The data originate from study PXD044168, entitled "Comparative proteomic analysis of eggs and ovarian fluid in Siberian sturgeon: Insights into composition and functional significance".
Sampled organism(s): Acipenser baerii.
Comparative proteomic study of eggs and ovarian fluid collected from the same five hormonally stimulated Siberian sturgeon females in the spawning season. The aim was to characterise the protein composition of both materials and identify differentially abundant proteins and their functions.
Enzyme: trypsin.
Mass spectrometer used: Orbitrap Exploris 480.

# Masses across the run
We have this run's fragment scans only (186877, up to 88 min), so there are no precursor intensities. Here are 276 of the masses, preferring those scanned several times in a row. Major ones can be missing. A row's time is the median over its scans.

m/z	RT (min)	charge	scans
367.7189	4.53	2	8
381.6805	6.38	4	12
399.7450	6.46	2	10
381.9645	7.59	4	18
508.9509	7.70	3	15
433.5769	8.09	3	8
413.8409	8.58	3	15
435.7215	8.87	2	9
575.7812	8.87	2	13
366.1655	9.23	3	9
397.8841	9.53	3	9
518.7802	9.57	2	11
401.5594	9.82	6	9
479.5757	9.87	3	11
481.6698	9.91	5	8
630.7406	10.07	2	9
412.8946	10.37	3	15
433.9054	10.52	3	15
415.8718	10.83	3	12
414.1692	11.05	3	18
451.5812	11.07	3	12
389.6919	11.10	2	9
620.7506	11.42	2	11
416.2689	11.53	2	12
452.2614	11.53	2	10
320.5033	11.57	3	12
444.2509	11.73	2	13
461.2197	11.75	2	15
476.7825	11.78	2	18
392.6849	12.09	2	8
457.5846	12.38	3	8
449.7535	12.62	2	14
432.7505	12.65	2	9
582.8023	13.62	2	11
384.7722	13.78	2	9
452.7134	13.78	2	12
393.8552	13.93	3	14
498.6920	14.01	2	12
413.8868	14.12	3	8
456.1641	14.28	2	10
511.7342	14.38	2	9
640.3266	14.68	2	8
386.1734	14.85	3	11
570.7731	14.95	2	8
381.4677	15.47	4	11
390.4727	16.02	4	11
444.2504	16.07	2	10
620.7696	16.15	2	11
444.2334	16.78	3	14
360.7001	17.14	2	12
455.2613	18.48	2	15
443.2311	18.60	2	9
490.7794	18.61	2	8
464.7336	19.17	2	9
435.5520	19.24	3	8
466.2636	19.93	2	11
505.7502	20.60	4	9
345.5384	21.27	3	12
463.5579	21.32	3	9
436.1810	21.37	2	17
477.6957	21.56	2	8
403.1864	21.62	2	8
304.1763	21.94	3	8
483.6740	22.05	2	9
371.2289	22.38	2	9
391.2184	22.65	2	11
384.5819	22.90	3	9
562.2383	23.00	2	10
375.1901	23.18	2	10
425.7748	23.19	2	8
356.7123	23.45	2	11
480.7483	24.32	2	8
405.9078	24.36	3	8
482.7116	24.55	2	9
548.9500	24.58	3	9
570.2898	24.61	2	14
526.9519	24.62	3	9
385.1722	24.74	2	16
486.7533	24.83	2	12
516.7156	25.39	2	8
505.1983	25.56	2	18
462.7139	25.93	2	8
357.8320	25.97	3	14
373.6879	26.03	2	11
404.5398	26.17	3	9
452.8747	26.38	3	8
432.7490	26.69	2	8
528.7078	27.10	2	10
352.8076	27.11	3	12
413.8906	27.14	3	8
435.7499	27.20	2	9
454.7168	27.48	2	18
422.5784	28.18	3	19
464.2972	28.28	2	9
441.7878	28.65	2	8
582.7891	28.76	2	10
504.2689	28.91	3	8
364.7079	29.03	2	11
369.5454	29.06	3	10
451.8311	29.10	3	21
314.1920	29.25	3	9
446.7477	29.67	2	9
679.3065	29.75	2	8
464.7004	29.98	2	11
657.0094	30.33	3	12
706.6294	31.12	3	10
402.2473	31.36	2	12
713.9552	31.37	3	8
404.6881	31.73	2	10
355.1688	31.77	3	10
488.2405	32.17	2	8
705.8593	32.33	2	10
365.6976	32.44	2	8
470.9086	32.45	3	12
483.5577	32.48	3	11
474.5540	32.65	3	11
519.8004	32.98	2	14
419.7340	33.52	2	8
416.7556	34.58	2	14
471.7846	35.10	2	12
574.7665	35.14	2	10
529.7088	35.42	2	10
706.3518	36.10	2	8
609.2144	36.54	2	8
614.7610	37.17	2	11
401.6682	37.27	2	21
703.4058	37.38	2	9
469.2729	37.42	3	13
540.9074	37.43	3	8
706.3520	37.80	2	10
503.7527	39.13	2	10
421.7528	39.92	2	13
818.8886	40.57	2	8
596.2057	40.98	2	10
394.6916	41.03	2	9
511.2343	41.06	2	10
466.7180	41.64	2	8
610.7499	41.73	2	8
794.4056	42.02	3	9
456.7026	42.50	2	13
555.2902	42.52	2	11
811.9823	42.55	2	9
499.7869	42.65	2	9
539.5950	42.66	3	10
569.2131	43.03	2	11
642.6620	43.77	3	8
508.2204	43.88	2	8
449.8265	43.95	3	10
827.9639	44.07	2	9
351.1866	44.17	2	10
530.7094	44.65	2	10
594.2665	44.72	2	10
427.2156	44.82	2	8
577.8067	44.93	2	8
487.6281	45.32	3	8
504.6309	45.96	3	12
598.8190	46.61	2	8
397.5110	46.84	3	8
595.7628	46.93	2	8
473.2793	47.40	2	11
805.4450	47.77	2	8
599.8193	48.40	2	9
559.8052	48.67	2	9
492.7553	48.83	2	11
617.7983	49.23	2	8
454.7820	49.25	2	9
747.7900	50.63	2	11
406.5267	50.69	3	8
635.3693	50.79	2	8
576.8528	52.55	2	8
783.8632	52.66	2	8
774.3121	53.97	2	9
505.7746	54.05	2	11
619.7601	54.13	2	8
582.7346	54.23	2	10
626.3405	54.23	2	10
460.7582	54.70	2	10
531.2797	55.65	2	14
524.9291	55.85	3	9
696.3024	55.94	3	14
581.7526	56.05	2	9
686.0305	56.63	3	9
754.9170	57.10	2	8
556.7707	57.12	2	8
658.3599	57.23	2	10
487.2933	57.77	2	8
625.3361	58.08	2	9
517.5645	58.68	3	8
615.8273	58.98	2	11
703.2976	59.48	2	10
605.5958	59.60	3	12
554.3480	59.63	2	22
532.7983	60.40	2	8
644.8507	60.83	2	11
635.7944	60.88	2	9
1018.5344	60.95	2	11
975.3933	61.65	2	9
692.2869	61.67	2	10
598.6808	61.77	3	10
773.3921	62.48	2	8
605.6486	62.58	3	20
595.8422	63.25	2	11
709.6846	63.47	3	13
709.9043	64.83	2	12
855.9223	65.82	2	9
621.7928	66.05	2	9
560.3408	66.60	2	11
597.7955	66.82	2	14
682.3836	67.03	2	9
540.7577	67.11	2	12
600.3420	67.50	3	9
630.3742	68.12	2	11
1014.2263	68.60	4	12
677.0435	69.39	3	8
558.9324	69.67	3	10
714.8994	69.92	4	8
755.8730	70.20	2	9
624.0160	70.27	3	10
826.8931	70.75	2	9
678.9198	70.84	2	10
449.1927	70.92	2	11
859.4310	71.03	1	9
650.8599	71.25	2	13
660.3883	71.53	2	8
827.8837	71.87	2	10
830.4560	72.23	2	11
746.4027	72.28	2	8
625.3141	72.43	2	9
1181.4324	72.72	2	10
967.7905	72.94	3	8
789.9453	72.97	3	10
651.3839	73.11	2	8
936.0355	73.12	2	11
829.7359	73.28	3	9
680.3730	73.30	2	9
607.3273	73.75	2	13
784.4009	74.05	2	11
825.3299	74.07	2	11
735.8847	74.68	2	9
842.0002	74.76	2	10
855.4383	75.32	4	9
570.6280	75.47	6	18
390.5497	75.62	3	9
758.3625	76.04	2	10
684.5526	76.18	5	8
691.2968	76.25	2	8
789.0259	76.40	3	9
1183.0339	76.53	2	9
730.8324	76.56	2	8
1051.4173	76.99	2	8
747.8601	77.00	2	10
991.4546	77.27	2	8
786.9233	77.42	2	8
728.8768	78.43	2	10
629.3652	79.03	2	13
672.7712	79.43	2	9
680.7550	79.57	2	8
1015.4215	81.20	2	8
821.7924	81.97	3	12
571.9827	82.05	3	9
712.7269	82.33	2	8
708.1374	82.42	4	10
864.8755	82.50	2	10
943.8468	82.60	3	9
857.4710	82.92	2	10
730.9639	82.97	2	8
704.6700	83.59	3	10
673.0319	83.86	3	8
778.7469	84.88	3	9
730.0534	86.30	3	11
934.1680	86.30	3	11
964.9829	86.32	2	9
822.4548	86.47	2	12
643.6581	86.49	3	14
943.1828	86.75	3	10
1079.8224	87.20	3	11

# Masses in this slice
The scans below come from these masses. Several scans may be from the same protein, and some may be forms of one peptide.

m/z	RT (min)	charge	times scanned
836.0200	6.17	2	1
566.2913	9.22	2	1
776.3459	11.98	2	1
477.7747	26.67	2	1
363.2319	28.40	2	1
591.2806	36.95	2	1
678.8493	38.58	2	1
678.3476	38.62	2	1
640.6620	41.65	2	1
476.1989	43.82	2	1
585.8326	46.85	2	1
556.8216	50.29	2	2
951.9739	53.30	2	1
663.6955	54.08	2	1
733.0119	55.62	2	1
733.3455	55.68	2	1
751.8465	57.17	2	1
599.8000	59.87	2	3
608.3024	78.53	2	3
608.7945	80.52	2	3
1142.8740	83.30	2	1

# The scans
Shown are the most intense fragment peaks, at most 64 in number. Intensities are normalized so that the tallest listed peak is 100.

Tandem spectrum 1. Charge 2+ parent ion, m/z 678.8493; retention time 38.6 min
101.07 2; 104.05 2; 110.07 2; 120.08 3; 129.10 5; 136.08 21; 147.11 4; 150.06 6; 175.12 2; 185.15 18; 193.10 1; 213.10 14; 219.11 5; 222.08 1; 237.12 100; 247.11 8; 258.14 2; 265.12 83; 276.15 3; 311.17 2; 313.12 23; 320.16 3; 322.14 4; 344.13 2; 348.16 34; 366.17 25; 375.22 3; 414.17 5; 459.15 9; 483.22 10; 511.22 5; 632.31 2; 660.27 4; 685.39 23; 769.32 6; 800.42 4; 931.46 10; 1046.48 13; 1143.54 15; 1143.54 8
Identified fragments: {"y1+": 147.11, "y2+": 276.15, "y3+": 375.22, "y6+": 685.39, "y7+": 800.42, "y8+": 931.46, "y9+": 1046.48, "y10+": 1143.54, "y1-H2O+": 129.10, "y2-H2O+": 258.14, "imm(M)": 104.05}
Proposed sequence: LVPDMDPNVVEK at M+1
Estimated probability: 0.99

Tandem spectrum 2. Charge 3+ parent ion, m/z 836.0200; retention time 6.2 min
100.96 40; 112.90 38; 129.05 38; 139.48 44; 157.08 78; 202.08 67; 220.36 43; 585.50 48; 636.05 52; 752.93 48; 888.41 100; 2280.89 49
Identified fragments: {"y8+": 888.41, "b2+": 202.08}
Proposed sequence: NSEESQEEKQNDEAPESQNEGK
Estimated probability: 0.60

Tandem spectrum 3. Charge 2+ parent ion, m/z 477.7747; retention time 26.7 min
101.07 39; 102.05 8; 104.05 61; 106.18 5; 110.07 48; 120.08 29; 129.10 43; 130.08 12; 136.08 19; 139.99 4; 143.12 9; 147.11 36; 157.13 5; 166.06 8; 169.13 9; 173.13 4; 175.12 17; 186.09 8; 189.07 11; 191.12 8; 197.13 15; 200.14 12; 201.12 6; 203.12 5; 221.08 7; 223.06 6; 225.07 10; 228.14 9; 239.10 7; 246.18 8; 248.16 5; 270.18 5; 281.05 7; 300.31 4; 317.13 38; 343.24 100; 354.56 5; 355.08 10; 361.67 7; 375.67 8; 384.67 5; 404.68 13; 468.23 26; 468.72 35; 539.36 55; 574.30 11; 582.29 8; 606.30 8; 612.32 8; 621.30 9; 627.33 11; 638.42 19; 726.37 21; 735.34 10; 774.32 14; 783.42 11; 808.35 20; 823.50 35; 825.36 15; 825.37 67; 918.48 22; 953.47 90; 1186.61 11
Identified fragments: {"y1+": 147.11, "y2+": 246.18, "y3+": 343.24, "y5+": 539.36, "y5++": 270.18, "y6+": 638.42, "y8+": 823.50, "b2+": 189.07, "b3+": 317.13, "b6+": 612.32, "y1-H2O+": 129.10, "imm(Q)": 101.07, "imm(M)": 104.05}
Proposed sequence: MGQVPVPVK
Estimated probability: 0.99

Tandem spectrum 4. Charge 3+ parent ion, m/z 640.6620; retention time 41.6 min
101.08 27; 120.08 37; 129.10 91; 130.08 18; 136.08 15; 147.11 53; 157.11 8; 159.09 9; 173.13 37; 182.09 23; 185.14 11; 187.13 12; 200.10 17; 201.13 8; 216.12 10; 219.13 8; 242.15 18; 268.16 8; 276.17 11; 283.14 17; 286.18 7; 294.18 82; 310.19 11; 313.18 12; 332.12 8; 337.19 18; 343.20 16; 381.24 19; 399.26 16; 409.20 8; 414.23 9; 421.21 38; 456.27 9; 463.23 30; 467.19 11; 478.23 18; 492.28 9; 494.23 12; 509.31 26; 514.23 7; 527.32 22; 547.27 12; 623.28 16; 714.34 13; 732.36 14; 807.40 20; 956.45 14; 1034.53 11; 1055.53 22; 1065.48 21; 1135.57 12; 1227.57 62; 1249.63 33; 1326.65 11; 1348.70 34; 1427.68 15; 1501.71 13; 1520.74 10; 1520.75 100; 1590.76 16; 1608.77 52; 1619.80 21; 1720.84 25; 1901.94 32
Identified fragments: {"y1+": 147.11, "y2+": 294.18, "y3+": 409.20, "y7+": 807.40, "y9+": 1034.53, "y10+": 1135.57, "y11+": 1249.63, "y12+": 1348.70, "y13++": 732.36, "y14+": 1520.75, "y15+": 1619.80, "y16+": 1720.84, "b2+": 200.10, "y1-H2O+": 129.10, "y1-NH3+": 130.08, "y2-H2O+": 276.17, "b2-H2O+": 182.09, "b3-H2O+": 283.14, "b16-H2O+": 1608.77, "imm(F)": 120.08}
Proposed sequence: QATVGDVNTARPGMLDFK
Estimated probability: 0.99

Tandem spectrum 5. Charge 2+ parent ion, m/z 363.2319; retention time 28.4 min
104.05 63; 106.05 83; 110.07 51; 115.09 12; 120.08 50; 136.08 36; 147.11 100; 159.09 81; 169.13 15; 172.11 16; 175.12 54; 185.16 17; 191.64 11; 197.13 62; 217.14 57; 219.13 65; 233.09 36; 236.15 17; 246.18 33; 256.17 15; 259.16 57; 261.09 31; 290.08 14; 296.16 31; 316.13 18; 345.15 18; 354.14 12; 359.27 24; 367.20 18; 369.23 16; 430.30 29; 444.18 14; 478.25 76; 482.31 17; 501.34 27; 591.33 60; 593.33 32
Identified fragments: {"y1+": 147.11, "y2+": 246.18, "y3+": 359.27, "y4+": 430.30, "b3+": 296.16, "b4+": 367.20}
Proposed sequence: PTPALVK
Estimated probability: 0.90

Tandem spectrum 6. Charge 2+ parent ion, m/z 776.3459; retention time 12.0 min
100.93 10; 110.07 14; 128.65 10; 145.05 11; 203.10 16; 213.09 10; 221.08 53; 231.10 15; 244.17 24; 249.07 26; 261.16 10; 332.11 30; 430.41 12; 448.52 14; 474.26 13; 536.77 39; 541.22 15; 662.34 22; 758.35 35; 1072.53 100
Identified fragments: {"y2+": 244.17, "y4+": 474.26, "y6+": 662.34, "y10+": 1072.53, "y10++": 536.77, "b2+": 249.07, "b3-H2O+": 332.11, "a2+": 221.08, "int. TE-CO": 203.10, "int. TE-H2O": 213.09, "int. TE": 231.10}
Proposed sequence: C(+45.99)VTEPANQTSTEPK at M+1
Estimated probability: 0.90

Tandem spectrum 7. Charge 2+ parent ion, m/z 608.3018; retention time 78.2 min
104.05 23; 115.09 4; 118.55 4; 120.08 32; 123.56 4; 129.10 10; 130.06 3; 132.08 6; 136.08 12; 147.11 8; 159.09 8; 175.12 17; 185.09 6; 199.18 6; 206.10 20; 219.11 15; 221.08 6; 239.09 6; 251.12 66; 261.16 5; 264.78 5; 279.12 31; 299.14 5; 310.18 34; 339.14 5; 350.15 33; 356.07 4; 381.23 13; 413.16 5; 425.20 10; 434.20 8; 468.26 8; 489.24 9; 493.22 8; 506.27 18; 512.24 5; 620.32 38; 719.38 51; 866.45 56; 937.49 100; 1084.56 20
Identified fragments: {"y1+": 175.12, "y4+": 506.27, "y5+": 620.32, "y6+": 719.38, "y7+": 866.45, "y8+": 937.49, "y9+": 1084.56, "b2+": 279.12, "b3+": 350.15, "y4-NH3+": 489.24, "a2+": 251.12, "int. FA": 219.11, "imm(M)": 104.05, "imm(F)": 120.08}
Proposed sequence: MFAFVNPFSR
Estimated probability: 0.99

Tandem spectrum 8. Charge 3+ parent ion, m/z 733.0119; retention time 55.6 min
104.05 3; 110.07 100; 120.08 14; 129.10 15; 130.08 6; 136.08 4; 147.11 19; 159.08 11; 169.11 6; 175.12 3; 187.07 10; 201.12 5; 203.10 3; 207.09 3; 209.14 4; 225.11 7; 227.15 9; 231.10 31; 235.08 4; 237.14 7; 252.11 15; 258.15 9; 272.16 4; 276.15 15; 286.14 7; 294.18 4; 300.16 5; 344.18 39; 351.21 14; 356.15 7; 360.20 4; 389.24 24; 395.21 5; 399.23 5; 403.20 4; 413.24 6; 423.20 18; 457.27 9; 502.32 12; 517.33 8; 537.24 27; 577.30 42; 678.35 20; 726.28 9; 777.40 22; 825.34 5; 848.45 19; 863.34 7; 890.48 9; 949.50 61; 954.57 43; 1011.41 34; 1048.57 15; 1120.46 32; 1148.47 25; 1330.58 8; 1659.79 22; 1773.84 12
Identified fragments: {"y1+": 147.11, "y2+": 294.18, "y3+": 351.21, "y5+": 577.30, "y6+": 678.35, "y8+": 848.45, "y9+": 949.50, "y10+": 1048.57, "y15+": 1659.79, "y16+": 1773.84, "b2+": 187.07, "b3+": 286.14, "b4+": 423.20, "b5+": 537.24, "b9+": 1011.41, "b10+": 1148.47, "y1-H2O+": 129.10, "b12-H2O+": 1330.58, "a3+": 258.15, "a4+": 395.21, "a10+": 1120.46, "int. VT": 201.12, "int. VH-CO": 209.14, "int. VH": 237.14, "int. HN": 252.11, "int. VTA": 272.16, "imm(H)": 110.07, "imm(F)": 120.08}
Proposed sequence: DAVHNPIC(+45.99)DHVTAVTPEGFK at M+1
Estimated probability: 0.99

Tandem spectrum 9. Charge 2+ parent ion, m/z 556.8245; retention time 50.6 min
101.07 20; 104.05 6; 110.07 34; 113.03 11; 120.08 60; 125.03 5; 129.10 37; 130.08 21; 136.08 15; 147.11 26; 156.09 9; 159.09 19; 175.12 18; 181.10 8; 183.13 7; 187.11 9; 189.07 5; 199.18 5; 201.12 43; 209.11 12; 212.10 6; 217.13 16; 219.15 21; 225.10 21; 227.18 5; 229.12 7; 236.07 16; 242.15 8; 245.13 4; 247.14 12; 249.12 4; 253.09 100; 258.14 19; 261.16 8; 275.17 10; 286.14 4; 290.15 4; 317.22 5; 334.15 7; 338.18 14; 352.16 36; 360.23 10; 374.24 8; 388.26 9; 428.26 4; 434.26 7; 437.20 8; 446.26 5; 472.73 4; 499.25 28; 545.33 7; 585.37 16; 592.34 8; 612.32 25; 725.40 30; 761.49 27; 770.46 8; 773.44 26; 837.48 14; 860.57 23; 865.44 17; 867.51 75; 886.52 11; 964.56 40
Identified fragments: {"y1+": 147.11, "y2+": 275.17, "y3+": 388.26, "y6+": 761.49, "y7+": 860.57, "b2+": 253.09, "b3+": 352.16, "b5+": 612.32, "b6+": 725.40, "y2-NH3+": 258.14, "b3-H2O+": 334.15, "int. VFL": 360.23, "int. FLL": 374.24, "imm(Q)": 101.07, "imm(H)": 110.07, "imm(F)": 120.08}
Proposed sequence: DHVFLLLQK
Estimated probability: 0.99

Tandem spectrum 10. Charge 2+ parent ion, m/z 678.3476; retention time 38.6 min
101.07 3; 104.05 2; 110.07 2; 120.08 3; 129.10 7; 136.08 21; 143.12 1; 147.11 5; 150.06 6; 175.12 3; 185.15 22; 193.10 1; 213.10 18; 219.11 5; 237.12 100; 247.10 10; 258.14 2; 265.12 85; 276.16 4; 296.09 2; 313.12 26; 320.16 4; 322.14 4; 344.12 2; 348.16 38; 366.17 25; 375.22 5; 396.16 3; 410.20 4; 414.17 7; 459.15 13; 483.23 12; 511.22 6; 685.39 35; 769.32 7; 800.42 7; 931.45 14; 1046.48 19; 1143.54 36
Identified fragments: {"y1+": 147.11, "y2+": 276.16, "y3+": 375.22, "y6+": 685.39, "y7+": 800.42, "y8+": 931.45, "y9+": 1046.48, "y10+": 1143.54, "y1-H2O+": 129.10, "y2-H2O+": 258.14, "int. PDM": 344.12, "int. PDMD": 459.15, "imm(M)": 104.05}
Proposed sequence: LVPDMDPNVVEK
Estimated probability: 0.99

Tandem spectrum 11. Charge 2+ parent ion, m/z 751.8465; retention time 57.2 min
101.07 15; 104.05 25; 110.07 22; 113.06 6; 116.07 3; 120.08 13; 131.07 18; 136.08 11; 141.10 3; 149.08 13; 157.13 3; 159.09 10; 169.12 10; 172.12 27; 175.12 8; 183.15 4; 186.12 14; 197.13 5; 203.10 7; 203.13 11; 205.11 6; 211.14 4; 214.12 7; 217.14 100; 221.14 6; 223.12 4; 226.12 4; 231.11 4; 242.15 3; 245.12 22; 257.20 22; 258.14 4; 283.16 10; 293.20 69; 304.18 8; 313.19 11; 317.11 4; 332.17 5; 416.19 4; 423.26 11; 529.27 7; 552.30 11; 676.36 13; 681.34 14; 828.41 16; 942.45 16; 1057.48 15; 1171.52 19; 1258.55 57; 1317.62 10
Identified fragments: {"y3+": 423.26, "y4+": 552.30, "y5+": 681.34, "y6+": 828.41, "y7+": 942.45, "y8+": 1057.48, "y9+": 1171.52, "y10+": 1258.55, "a2+": 217.14, "int. SND": 317.11, "imm(M)": 104.05, "imm(F)": 120.08, "imm(Y)": 136.08}
Proposed sequence: MLSNDNFEEYLK
Estimated probability: 0.99

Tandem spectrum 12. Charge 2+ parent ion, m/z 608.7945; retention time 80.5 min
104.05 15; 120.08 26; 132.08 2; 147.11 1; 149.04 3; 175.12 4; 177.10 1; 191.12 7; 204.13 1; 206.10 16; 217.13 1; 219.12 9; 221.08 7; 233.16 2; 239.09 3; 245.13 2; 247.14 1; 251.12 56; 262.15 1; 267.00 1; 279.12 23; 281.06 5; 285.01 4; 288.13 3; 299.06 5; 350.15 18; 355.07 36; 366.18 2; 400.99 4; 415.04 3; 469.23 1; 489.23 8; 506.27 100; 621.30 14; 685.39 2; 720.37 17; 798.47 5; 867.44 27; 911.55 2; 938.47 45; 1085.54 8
Compared with scan 7, the neutral mass is about 0.99 Da heavier. Shared peaks include that scan's b2+, b3+, y1+ and y4+. Moved by the same mass: scan 7's y5+ to 621.30, y6+ to 720.37, y7+ to 867.44, y8+ to 938.47, y9+ to 1085.54.
Identified fragments: {"y1+": 175.12, "y2+": 262.15, "y4+": 506.27, "y5+": 621.30, "y6+": 720.37, "y7+": 867.44, "y8+": 938.47, "y9+": 1085.54, "b2+": 279.12, "b3+": 350.15, "y2-NH3+": 245.13, "a2+": 251.12, "int. FV": 247.14, "int. FAF": 366.18, "imm(M)": 104.05, "imm(F)": 120.08}
Proposed sequence: MFAFVN(+0.98)PFSR
Estimated probability: 0.99

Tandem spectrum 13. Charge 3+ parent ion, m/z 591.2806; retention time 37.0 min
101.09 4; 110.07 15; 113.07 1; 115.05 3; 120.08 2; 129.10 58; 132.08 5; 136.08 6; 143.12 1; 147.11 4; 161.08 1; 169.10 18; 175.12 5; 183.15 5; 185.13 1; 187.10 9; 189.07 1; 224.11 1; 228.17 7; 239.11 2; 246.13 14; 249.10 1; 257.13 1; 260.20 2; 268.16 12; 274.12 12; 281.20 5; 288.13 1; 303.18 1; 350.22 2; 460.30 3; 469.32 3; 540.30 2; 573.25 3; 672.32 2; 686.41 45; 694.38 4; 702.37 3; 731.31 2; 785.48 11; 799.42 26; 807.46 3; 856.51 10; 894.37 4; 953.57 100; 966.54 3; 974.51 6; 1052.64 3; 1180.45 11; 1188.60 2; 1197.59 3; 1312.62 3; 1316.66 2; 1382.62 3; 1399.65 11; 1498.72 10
Identified fragments: {"y1+": 175.12, "y3+": 303.18, "y6+": 702.37, "y7+": 799.42, "y10+": 1197.59, "y11+": 1312.62, "y12+": 1399.65, "y13+": 1498.72, "b2+": 274.12, "y12-NH3+": 1382.62, "a2+": 246.13, "imm(H)": 110.07, "imm(F)": 120.08, "imm(Y)": 136.08}
Proposed sequence: SWVSDFNHPHYVAGR
Estimated probability: 0.95

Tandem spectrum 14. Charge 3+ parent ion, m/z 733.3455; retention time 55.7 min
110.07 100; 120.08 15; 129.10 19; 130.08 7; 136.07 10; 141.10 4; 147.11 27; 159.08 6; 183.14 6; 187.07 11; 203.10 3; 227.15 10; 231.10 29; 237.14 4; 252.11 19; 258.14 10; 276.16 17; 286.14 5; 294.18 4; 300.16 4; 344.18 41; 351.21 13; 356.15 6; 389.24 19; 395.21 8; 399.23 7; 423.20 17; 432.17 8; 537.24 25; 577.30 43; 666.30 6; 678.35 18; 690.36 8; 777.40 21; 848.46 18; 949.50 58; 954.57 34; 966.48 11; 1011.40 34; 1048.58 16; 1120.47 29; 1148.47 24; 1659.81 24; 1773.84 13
Identified fragments: {"y1+": 147.11, "y2+": 294.18, "y3+": 351.21, "y5+": 577.30, "y6+": 678.35, "y7+": 777.40, "y8+": 848.46, "y9+": 949.50, "y10+": 1048.58, "y15+": 1659.81, "y16+": 1773.84, "b2+": 187.07, "b3+": 286.14, "b4+": 423.20, "b5+": 537.24, "b9+": 1011.40, "b10+": 1148.47, "y1-H2O+": 129.10, "b4-H2O++": 203.10, "a2+": 159.08, "a3+": 258.14, "a4+": 395.21, "a10+": 1120.47, "int. VH": 237.14, "int. HN": 252.11, "imm(H)": 110.07, "imm(F)": 120.08}
Proposed sequence: DAVHNPIC(+45.99)DHVTAVTPEGFK at M+2
Estimated probability: 0.99

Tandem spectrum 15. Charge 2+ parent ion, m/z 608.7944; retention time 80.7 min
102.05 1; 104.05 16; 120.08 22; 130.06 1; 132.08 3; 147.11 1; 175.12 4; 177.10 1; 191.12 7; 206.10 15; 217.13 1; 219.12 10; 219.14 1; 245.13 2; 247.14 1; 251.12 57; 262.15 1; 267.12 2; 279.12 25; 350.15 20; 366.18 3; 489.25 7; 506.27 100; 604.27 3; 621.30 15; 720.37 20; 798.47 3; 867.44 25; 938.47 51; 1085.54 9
Same precursor as scan 12 and at about the same time. The peaks in common include scan 12's y1+, y2+, y4+, y5+, y6+, y7+, y8+ and y9+.
Identified fragments: {"y1+": 175.12, "y2+": 262.15, "y4+": 506.27, "y5+": 621.30, "y6+": 720.37, "y7+": 867.44, "y8+": 938.47, "y9+": 1085.54, "b2+": 279.12, "b3+": 350.15, "y2-NH3+": 245.13, "y4-NH3+": 489.25, "y5-NH3+": 604.27, "a2+": 251.12, "int. FV": 247.14, "int. FAF": 366.18, "imm(M)": 104.05, "imm(F)": 120.08}
Proposed sequence: MFAFVN(+0.98)PFSR
Estimated probability: 0.99

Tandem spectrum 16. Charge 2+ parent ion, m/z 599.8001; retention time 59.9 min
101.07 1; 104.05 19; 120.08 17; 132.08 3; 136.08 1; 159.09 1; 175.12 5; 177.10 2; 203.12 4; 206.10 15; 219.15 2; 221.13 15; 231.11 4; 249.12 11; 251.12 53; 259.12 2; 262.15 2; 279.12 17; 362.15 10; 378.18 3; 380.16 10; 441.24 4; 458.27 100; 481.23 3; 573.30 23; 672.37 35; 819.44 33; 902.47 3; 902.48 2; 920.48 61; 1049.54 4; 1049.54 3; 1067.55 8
Identified fragments: {"y1+": 175.12, "y2+": 262.15, "y4+": 458.27, "y5+": 573.30, "y6+": 672.37, "y7+": 819.44, "y8+": 920.48, "y9+": 1067.55, "b2+": 279.12, "b3+": 380.16, "y4-NH3+": 441.24, "y8-H2O+": 902.47, "y9-H2O+": 1049.54, "b3-H2O+": 362.15, "a2+": 251.12, "int. FT-CO": 221.13, "int. FT-H2O": 231.11, "int. FT": 249.12, "imm(M)": 104.05, "imm(F)": 120.08}
Proposed sequence: MFTFVDPVSR
Estimated probability: 0.99

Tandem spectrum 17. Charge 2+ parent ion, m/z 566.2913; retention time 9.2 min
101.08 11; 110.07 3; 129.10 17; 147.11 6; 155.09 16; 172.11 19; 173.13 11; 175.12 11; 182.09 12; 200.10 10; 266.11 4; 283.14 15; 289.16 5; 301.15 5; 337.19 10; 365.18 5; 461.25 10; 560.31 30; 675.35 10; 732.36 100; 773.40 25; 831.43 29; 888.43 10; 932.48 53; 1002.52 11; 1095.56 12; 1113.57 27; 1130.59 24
Relative to scan 4, the neutral mass is about 788.40 Da lighter. Recurring here: that scan's b2+. Moved by the same mass: scan 4's y12+ to 560.31 (y5+ here), y14+ to 732.36 (y7+ here).
Identified fragments: {"y1+": 175.12, "y4+": 461.25, "y5+": 560.31, "y6+": 675.35, "y7+": 732.36, "y8+": 831.43, "y9+": 932.48, "b2+": 200.10, "b3+": 301.15, "b2-H2O+": 182.09, "b3-H2O+": 283.14, "a2+": 172.11}
Proposed sequence: QATVGDVNTAR
Estimated probability: 0.99

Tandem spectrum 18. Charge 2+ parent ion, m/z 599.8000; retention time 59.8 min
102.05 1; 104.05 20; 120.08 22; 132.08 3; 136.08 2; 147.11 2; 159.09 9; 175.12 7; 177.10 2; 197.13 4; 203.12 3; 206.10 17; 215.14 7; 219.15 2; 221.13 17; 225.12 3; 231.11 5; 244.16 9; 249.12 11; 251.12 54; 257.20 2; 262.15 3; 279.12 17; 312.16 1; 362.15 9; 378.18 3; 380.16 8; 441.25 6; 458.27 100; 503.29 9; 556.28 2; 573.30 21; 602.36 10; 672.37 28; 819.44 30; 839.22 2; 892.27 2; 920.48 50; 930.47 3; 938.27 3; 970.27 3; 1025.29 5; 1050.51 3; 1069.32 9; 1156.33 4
Same precursor as scan 16 and at about the same time. Recurring here: scan 16's b3+, y1+, y2+, y4+, y5+, y6+, y7+ and y8+.
Identified fragments: {"y1+": 175.12, "y2+": 262.15, "y4+": 458.27, "y5+": 573.30, "y6+": 672.37, "y7+": 819.44, "y8+": 920.48, "b2+": 279.12, "b3+": 380.16, "y4-NH3+": 441.25, "y5-NH3+": 556.28, "b3-H2O+": 362.15, "a2+": 251.12, "int. PV": 197.13, "int. FT-CO": 221.13, "int. FT-H2O": 231.11, "int. FT": 249.12, "int. VDP": 312.16, "imm(M)": 104.05, "imm(F)": 120.08}
Proposed sequence: MFTFVDPVSR
Estimated probability: 0.99

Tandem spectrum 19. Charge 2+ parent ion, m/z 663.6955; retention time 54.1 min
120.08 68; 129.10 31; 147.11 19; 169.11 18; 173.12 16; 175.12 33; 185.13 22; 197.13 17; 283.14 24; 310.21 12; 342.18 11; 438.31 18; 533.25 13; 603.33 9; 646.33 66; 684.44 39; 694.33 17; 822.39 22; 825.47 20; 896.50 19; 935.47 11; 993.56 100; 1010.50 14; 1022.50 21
Identified fragments: no ion series assigned
Proposed sequence: no peptide assigned

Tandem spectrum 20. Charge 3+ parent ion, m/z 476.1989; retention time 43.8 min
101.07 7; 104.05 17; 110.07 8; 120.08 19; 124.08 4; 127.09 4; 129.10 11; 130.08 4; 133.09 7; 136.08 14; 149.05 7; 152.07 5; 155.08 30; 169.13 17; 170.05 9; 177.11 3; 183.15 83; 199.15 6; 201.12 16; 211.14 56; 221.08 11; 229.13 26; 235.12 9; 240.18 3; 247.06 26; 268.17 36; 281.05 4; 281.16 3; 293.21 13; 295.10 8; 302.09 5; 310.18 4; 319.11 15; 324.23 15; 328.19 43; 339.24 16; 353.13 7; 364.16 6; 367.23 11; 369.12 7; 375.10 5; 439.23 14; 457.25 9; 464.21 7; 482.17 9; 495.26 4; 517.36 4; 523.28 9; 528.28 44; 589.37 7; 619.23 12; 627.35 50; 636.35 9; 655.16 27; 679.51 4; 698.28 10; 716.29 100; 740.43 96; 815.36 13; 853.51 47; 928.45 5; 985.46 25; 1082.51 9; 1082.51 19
Identified fragments: no ion series assigned
Proposed sequence: unknown

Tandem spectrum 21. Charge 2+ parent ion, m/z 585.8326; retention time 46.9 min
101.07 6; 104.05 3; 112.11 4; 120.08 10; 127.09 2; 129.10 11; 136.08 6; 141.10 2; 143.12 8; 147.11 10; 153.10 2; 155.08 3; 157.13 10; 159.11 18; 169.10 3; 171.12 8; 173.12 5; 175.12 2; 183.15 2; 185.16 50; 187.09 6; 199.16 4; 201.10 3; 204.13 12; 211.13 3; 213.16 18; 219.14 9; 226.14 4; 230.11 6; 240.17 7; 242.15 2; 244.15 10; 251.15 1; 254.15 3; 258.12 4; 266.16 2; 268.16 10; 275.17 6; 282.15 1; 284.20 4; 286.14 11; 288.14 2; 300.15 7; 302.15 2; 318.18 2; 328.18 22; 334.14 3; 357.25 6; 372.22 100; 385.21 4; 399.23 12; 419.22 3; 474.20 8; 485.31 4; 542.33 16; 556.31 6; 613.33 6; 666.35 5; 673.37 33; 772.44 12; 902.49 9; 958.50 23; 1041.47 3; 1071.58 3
Identified fragments: {"y1+": 147.11, "y2+": 204.13, "y3+": 275.17, "y4+": 372.22, "y5+": 485.31, "y6+": 542.33, "y7+": 673.37, "y8+": 772.44, "y10+": 958.50, "y11+": 1071.58, "b2+": 213.16, "b3+": 328.18, "b4+": 399.23, "a2+": 185.16, "int. PA-CO": 141.10, "int. PA": 169.10, "int. GIP": 268.16, "int. DAV": 286.14, "int. VMG": 288.14, "int. LDA": 300.15, "int. AVM": 302.15, "imm(M)": 104.05}
Proposed sequence: VLDAVMGIPAGK
Estimated probability: 0.99

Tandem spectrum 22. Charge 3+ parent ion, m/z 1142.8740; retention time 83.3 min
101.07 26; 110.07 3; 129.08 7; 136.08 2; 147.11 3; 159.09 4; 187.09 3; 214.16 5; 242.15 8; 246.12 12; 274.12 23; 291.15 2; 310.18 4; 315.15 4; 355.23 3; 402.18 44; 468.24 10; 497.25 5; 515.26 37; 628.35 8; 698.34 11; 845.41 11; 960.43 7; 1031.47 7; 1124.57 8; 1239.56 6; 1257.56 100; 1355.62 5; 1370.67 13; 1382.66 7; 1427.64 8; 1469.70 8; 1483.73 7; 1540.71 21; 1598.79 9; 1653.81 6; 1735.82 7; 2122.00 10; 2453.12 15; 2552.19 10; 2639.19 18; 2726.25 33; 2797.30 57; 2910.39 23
Identified fragments: {"y1+": 147.11, "y2+": 310.18, "y4+": 468.24, "y6+": 698.34, "y7+": 845.41, "y8+": 960.43, "y9+": 1031.47, "y11+": 1257.56, "y12+": 1370.67, "y13+": 1483.73, "y14+": 1598.79, "y15+": 1735.82, "y19+": 2122.00, "y22+": 2453.12, "y23+": 2552.19, "y24+": 2639.19, "y25+": 2726.25, "y26+": 2797.30, "y27+": 2910.39, "b2+": 274.12, "b3+": 402.18, "b4+": 515.26, "b5+": 628.35, "y11-H2O+": 1239.56, "b4-H2O+": 497.25, "b25-NH3++": 1355.62, "a2+": 246.12, "int. QL-CO": 214.16, "int. QL": 242.15, "int. WQ": 315.15, "int. QLI": 355.23, "imm(Q)": 101.07, "imm(H)": 110.07, "imm(Y)": 136.08, "imm(W)": 159.09}
Proposed sequence: SWQLIASSVTDDTGEVHDLIPEADFTEGTYK at M+2
Estimated probability: 0.99

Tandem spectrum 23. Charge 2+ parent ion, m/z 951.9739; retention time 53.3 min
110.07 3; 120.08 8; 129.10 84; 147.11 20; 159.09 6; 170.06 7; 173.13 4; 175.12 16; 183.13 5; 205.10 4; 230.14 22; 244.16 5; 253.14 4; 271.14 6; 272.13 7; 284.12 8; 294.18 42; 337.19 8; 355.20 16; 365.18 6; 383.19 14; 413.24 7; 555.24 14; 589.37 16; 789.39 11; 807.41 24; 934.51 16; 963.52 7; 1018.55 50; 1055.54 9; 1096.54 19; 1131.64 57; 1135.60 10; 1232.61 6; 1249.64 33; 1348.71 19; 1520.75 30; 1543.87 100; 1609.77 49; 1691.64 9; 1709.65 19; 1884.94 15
Relative to scan 4, the neutral mass is about 17.03 Da lighter. The peaks in common include that scan's y1+, y2+, y7+, y10+, y11+, y12+ and y14+.
Identified fragments: {"y1+": 147.11, "y2+": 294.18, "y7+": 807.41, "y8+": 963.52, "y10+": 1135.60, "y11+": 1249.64, "y12+": 1348.71, "y14+": 1520.75, "b3+": 284.12, "b4+": 383.19, "b6+": 555.24, "b11+": 1096.54, "b16+": 1609.77, "y1-H2O+": 129.10, "b4-H2O+": 365.18, "b13-H2O+": 1232.61, "a4+": 355.20, "int. VGD": 272.13, "imm(F)": 120.08}
Proposed sequence: (-17.03)-QATVGDVNTARPGMLDFK
Estimated probability: 0.99

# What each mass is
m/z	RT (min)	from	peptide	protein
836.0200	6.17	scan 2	NSEESQEEKQNDEAPESQNEGK (uncertain)	Uncharacterized protein (A0A444U4N7), if the peptide is right
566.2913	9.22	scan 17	QATVGDVNTAR	DBI
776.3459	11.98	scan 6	C(+45.99)VTEPANQTSTEPK at M+1	Uncharacterized protein (A0A444U4N7)
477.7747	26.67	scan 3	MGQVPVPVK	Uncharacterized protein (A0A444U4N7)
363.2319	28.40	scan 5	PTPALVK	Uncharacterized protein (A0A444U4N7)
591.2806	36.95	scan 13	SWVSDFNHPHYVAGR	Cytosolic non-specific dipeptidase (A0AAD8GDY2)
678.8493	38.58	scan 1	LVPDMDPNVVEK at M+1	Cytosolic non-specific dipeptidase (A0AAD8GDY2)
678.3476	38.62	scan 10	LVPDMDPNVVEK	Cytosolic non-specific dipeptidase (A0AAD8GDY2)
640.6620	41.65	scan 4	QATVGDVNTARPGMLDFK	DBI
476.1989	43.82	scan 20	unknown	-
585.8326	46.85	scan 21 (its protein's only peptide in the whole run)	VLDAVMGIPAGK	Transthyretin (A0A444U3M4) (rests on one peptide)
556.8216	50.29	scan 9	DHVFLLLQK	Protein FAM124B (A0A444U063)
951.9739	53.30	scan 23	(-17.03)-QATVGDVNTARPGMLDFK	DBI
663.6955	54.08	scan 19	unknown	-
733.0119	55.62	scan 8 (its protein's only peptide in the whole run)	DAVHNPIC(+45.99)DHVTAVTPEGFK at M+1	alb2 (rests on one peptide)
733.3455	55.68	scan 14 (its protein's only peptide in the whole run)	DAVHNPIC(+45.99)DHVTAVTPEGFK at M+2	alb2 (rests on one peptide)
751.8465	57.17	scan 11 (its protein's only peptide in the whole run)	MLSNDNFEEYLK	Retinol-binding protein 1 (A0A444U0C1) (rests on one peptide)
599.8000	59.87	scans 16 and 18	MFTFVDPVSR	Zona pellucida sperm-binding protein 4 (A0A444UV31)
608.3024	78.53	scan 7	MFAFVNPFSR	Zona pellucida sperm-binding protein 4 (A0A444UV31)
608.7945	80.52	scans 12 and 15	MFAFVN(+0.98)PFSR	Zona pellucida sperm-binding protein 4 (A0A444UV31)
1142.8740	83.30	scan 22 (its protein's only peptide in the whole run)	SWQLIASSVTDDTGEVHDLIPEADFTEGTYK at M+2	Transthyretin (A0A444U3M4) (rests on one peptide)

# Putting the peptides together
- Scans 1, 10 and 13: 2 peptides of Cytosolic non-specific dipeptidase (AOXY_G5320, A0AAD8GDY2, Acipenser oxyrinchus). These scans cover residues 344-355 and 384-398 of its 474 residues.
- Scans 3, 5 and 6: 3 peptides of Uncharacterized protein (EOD39_2050, A0A444U4N7, Acipenser ruthenus). These scans cover residues 211-224, 244-252 and 274-280 of its 300 residues. Scan 2 may belong here too.
- Scans 4, 17 and 23: 2 peptides of Acyl-CoA-binding protein (DBI, A0AAD8G5I5, Acipenser oxyrinchus). These scans cover residues 34-51 of its 87 residues.
- Scans 7, 12, 15, 16 and 18: 2 peptides of Zona pellucida sperm-binding protein 4 (EOD39_20571, A0A444UV31, Acipenser ruthenus). These scans cover residues 264-273 and 501-510 of its 519 residues.
- Scans 21 and 22: 2 peptides of Transthyretin (EOD39_18740, A0A444U3M4, Acipenser ruthenus). These scans cover residues 40-51 and 64-94 of its 151 residues.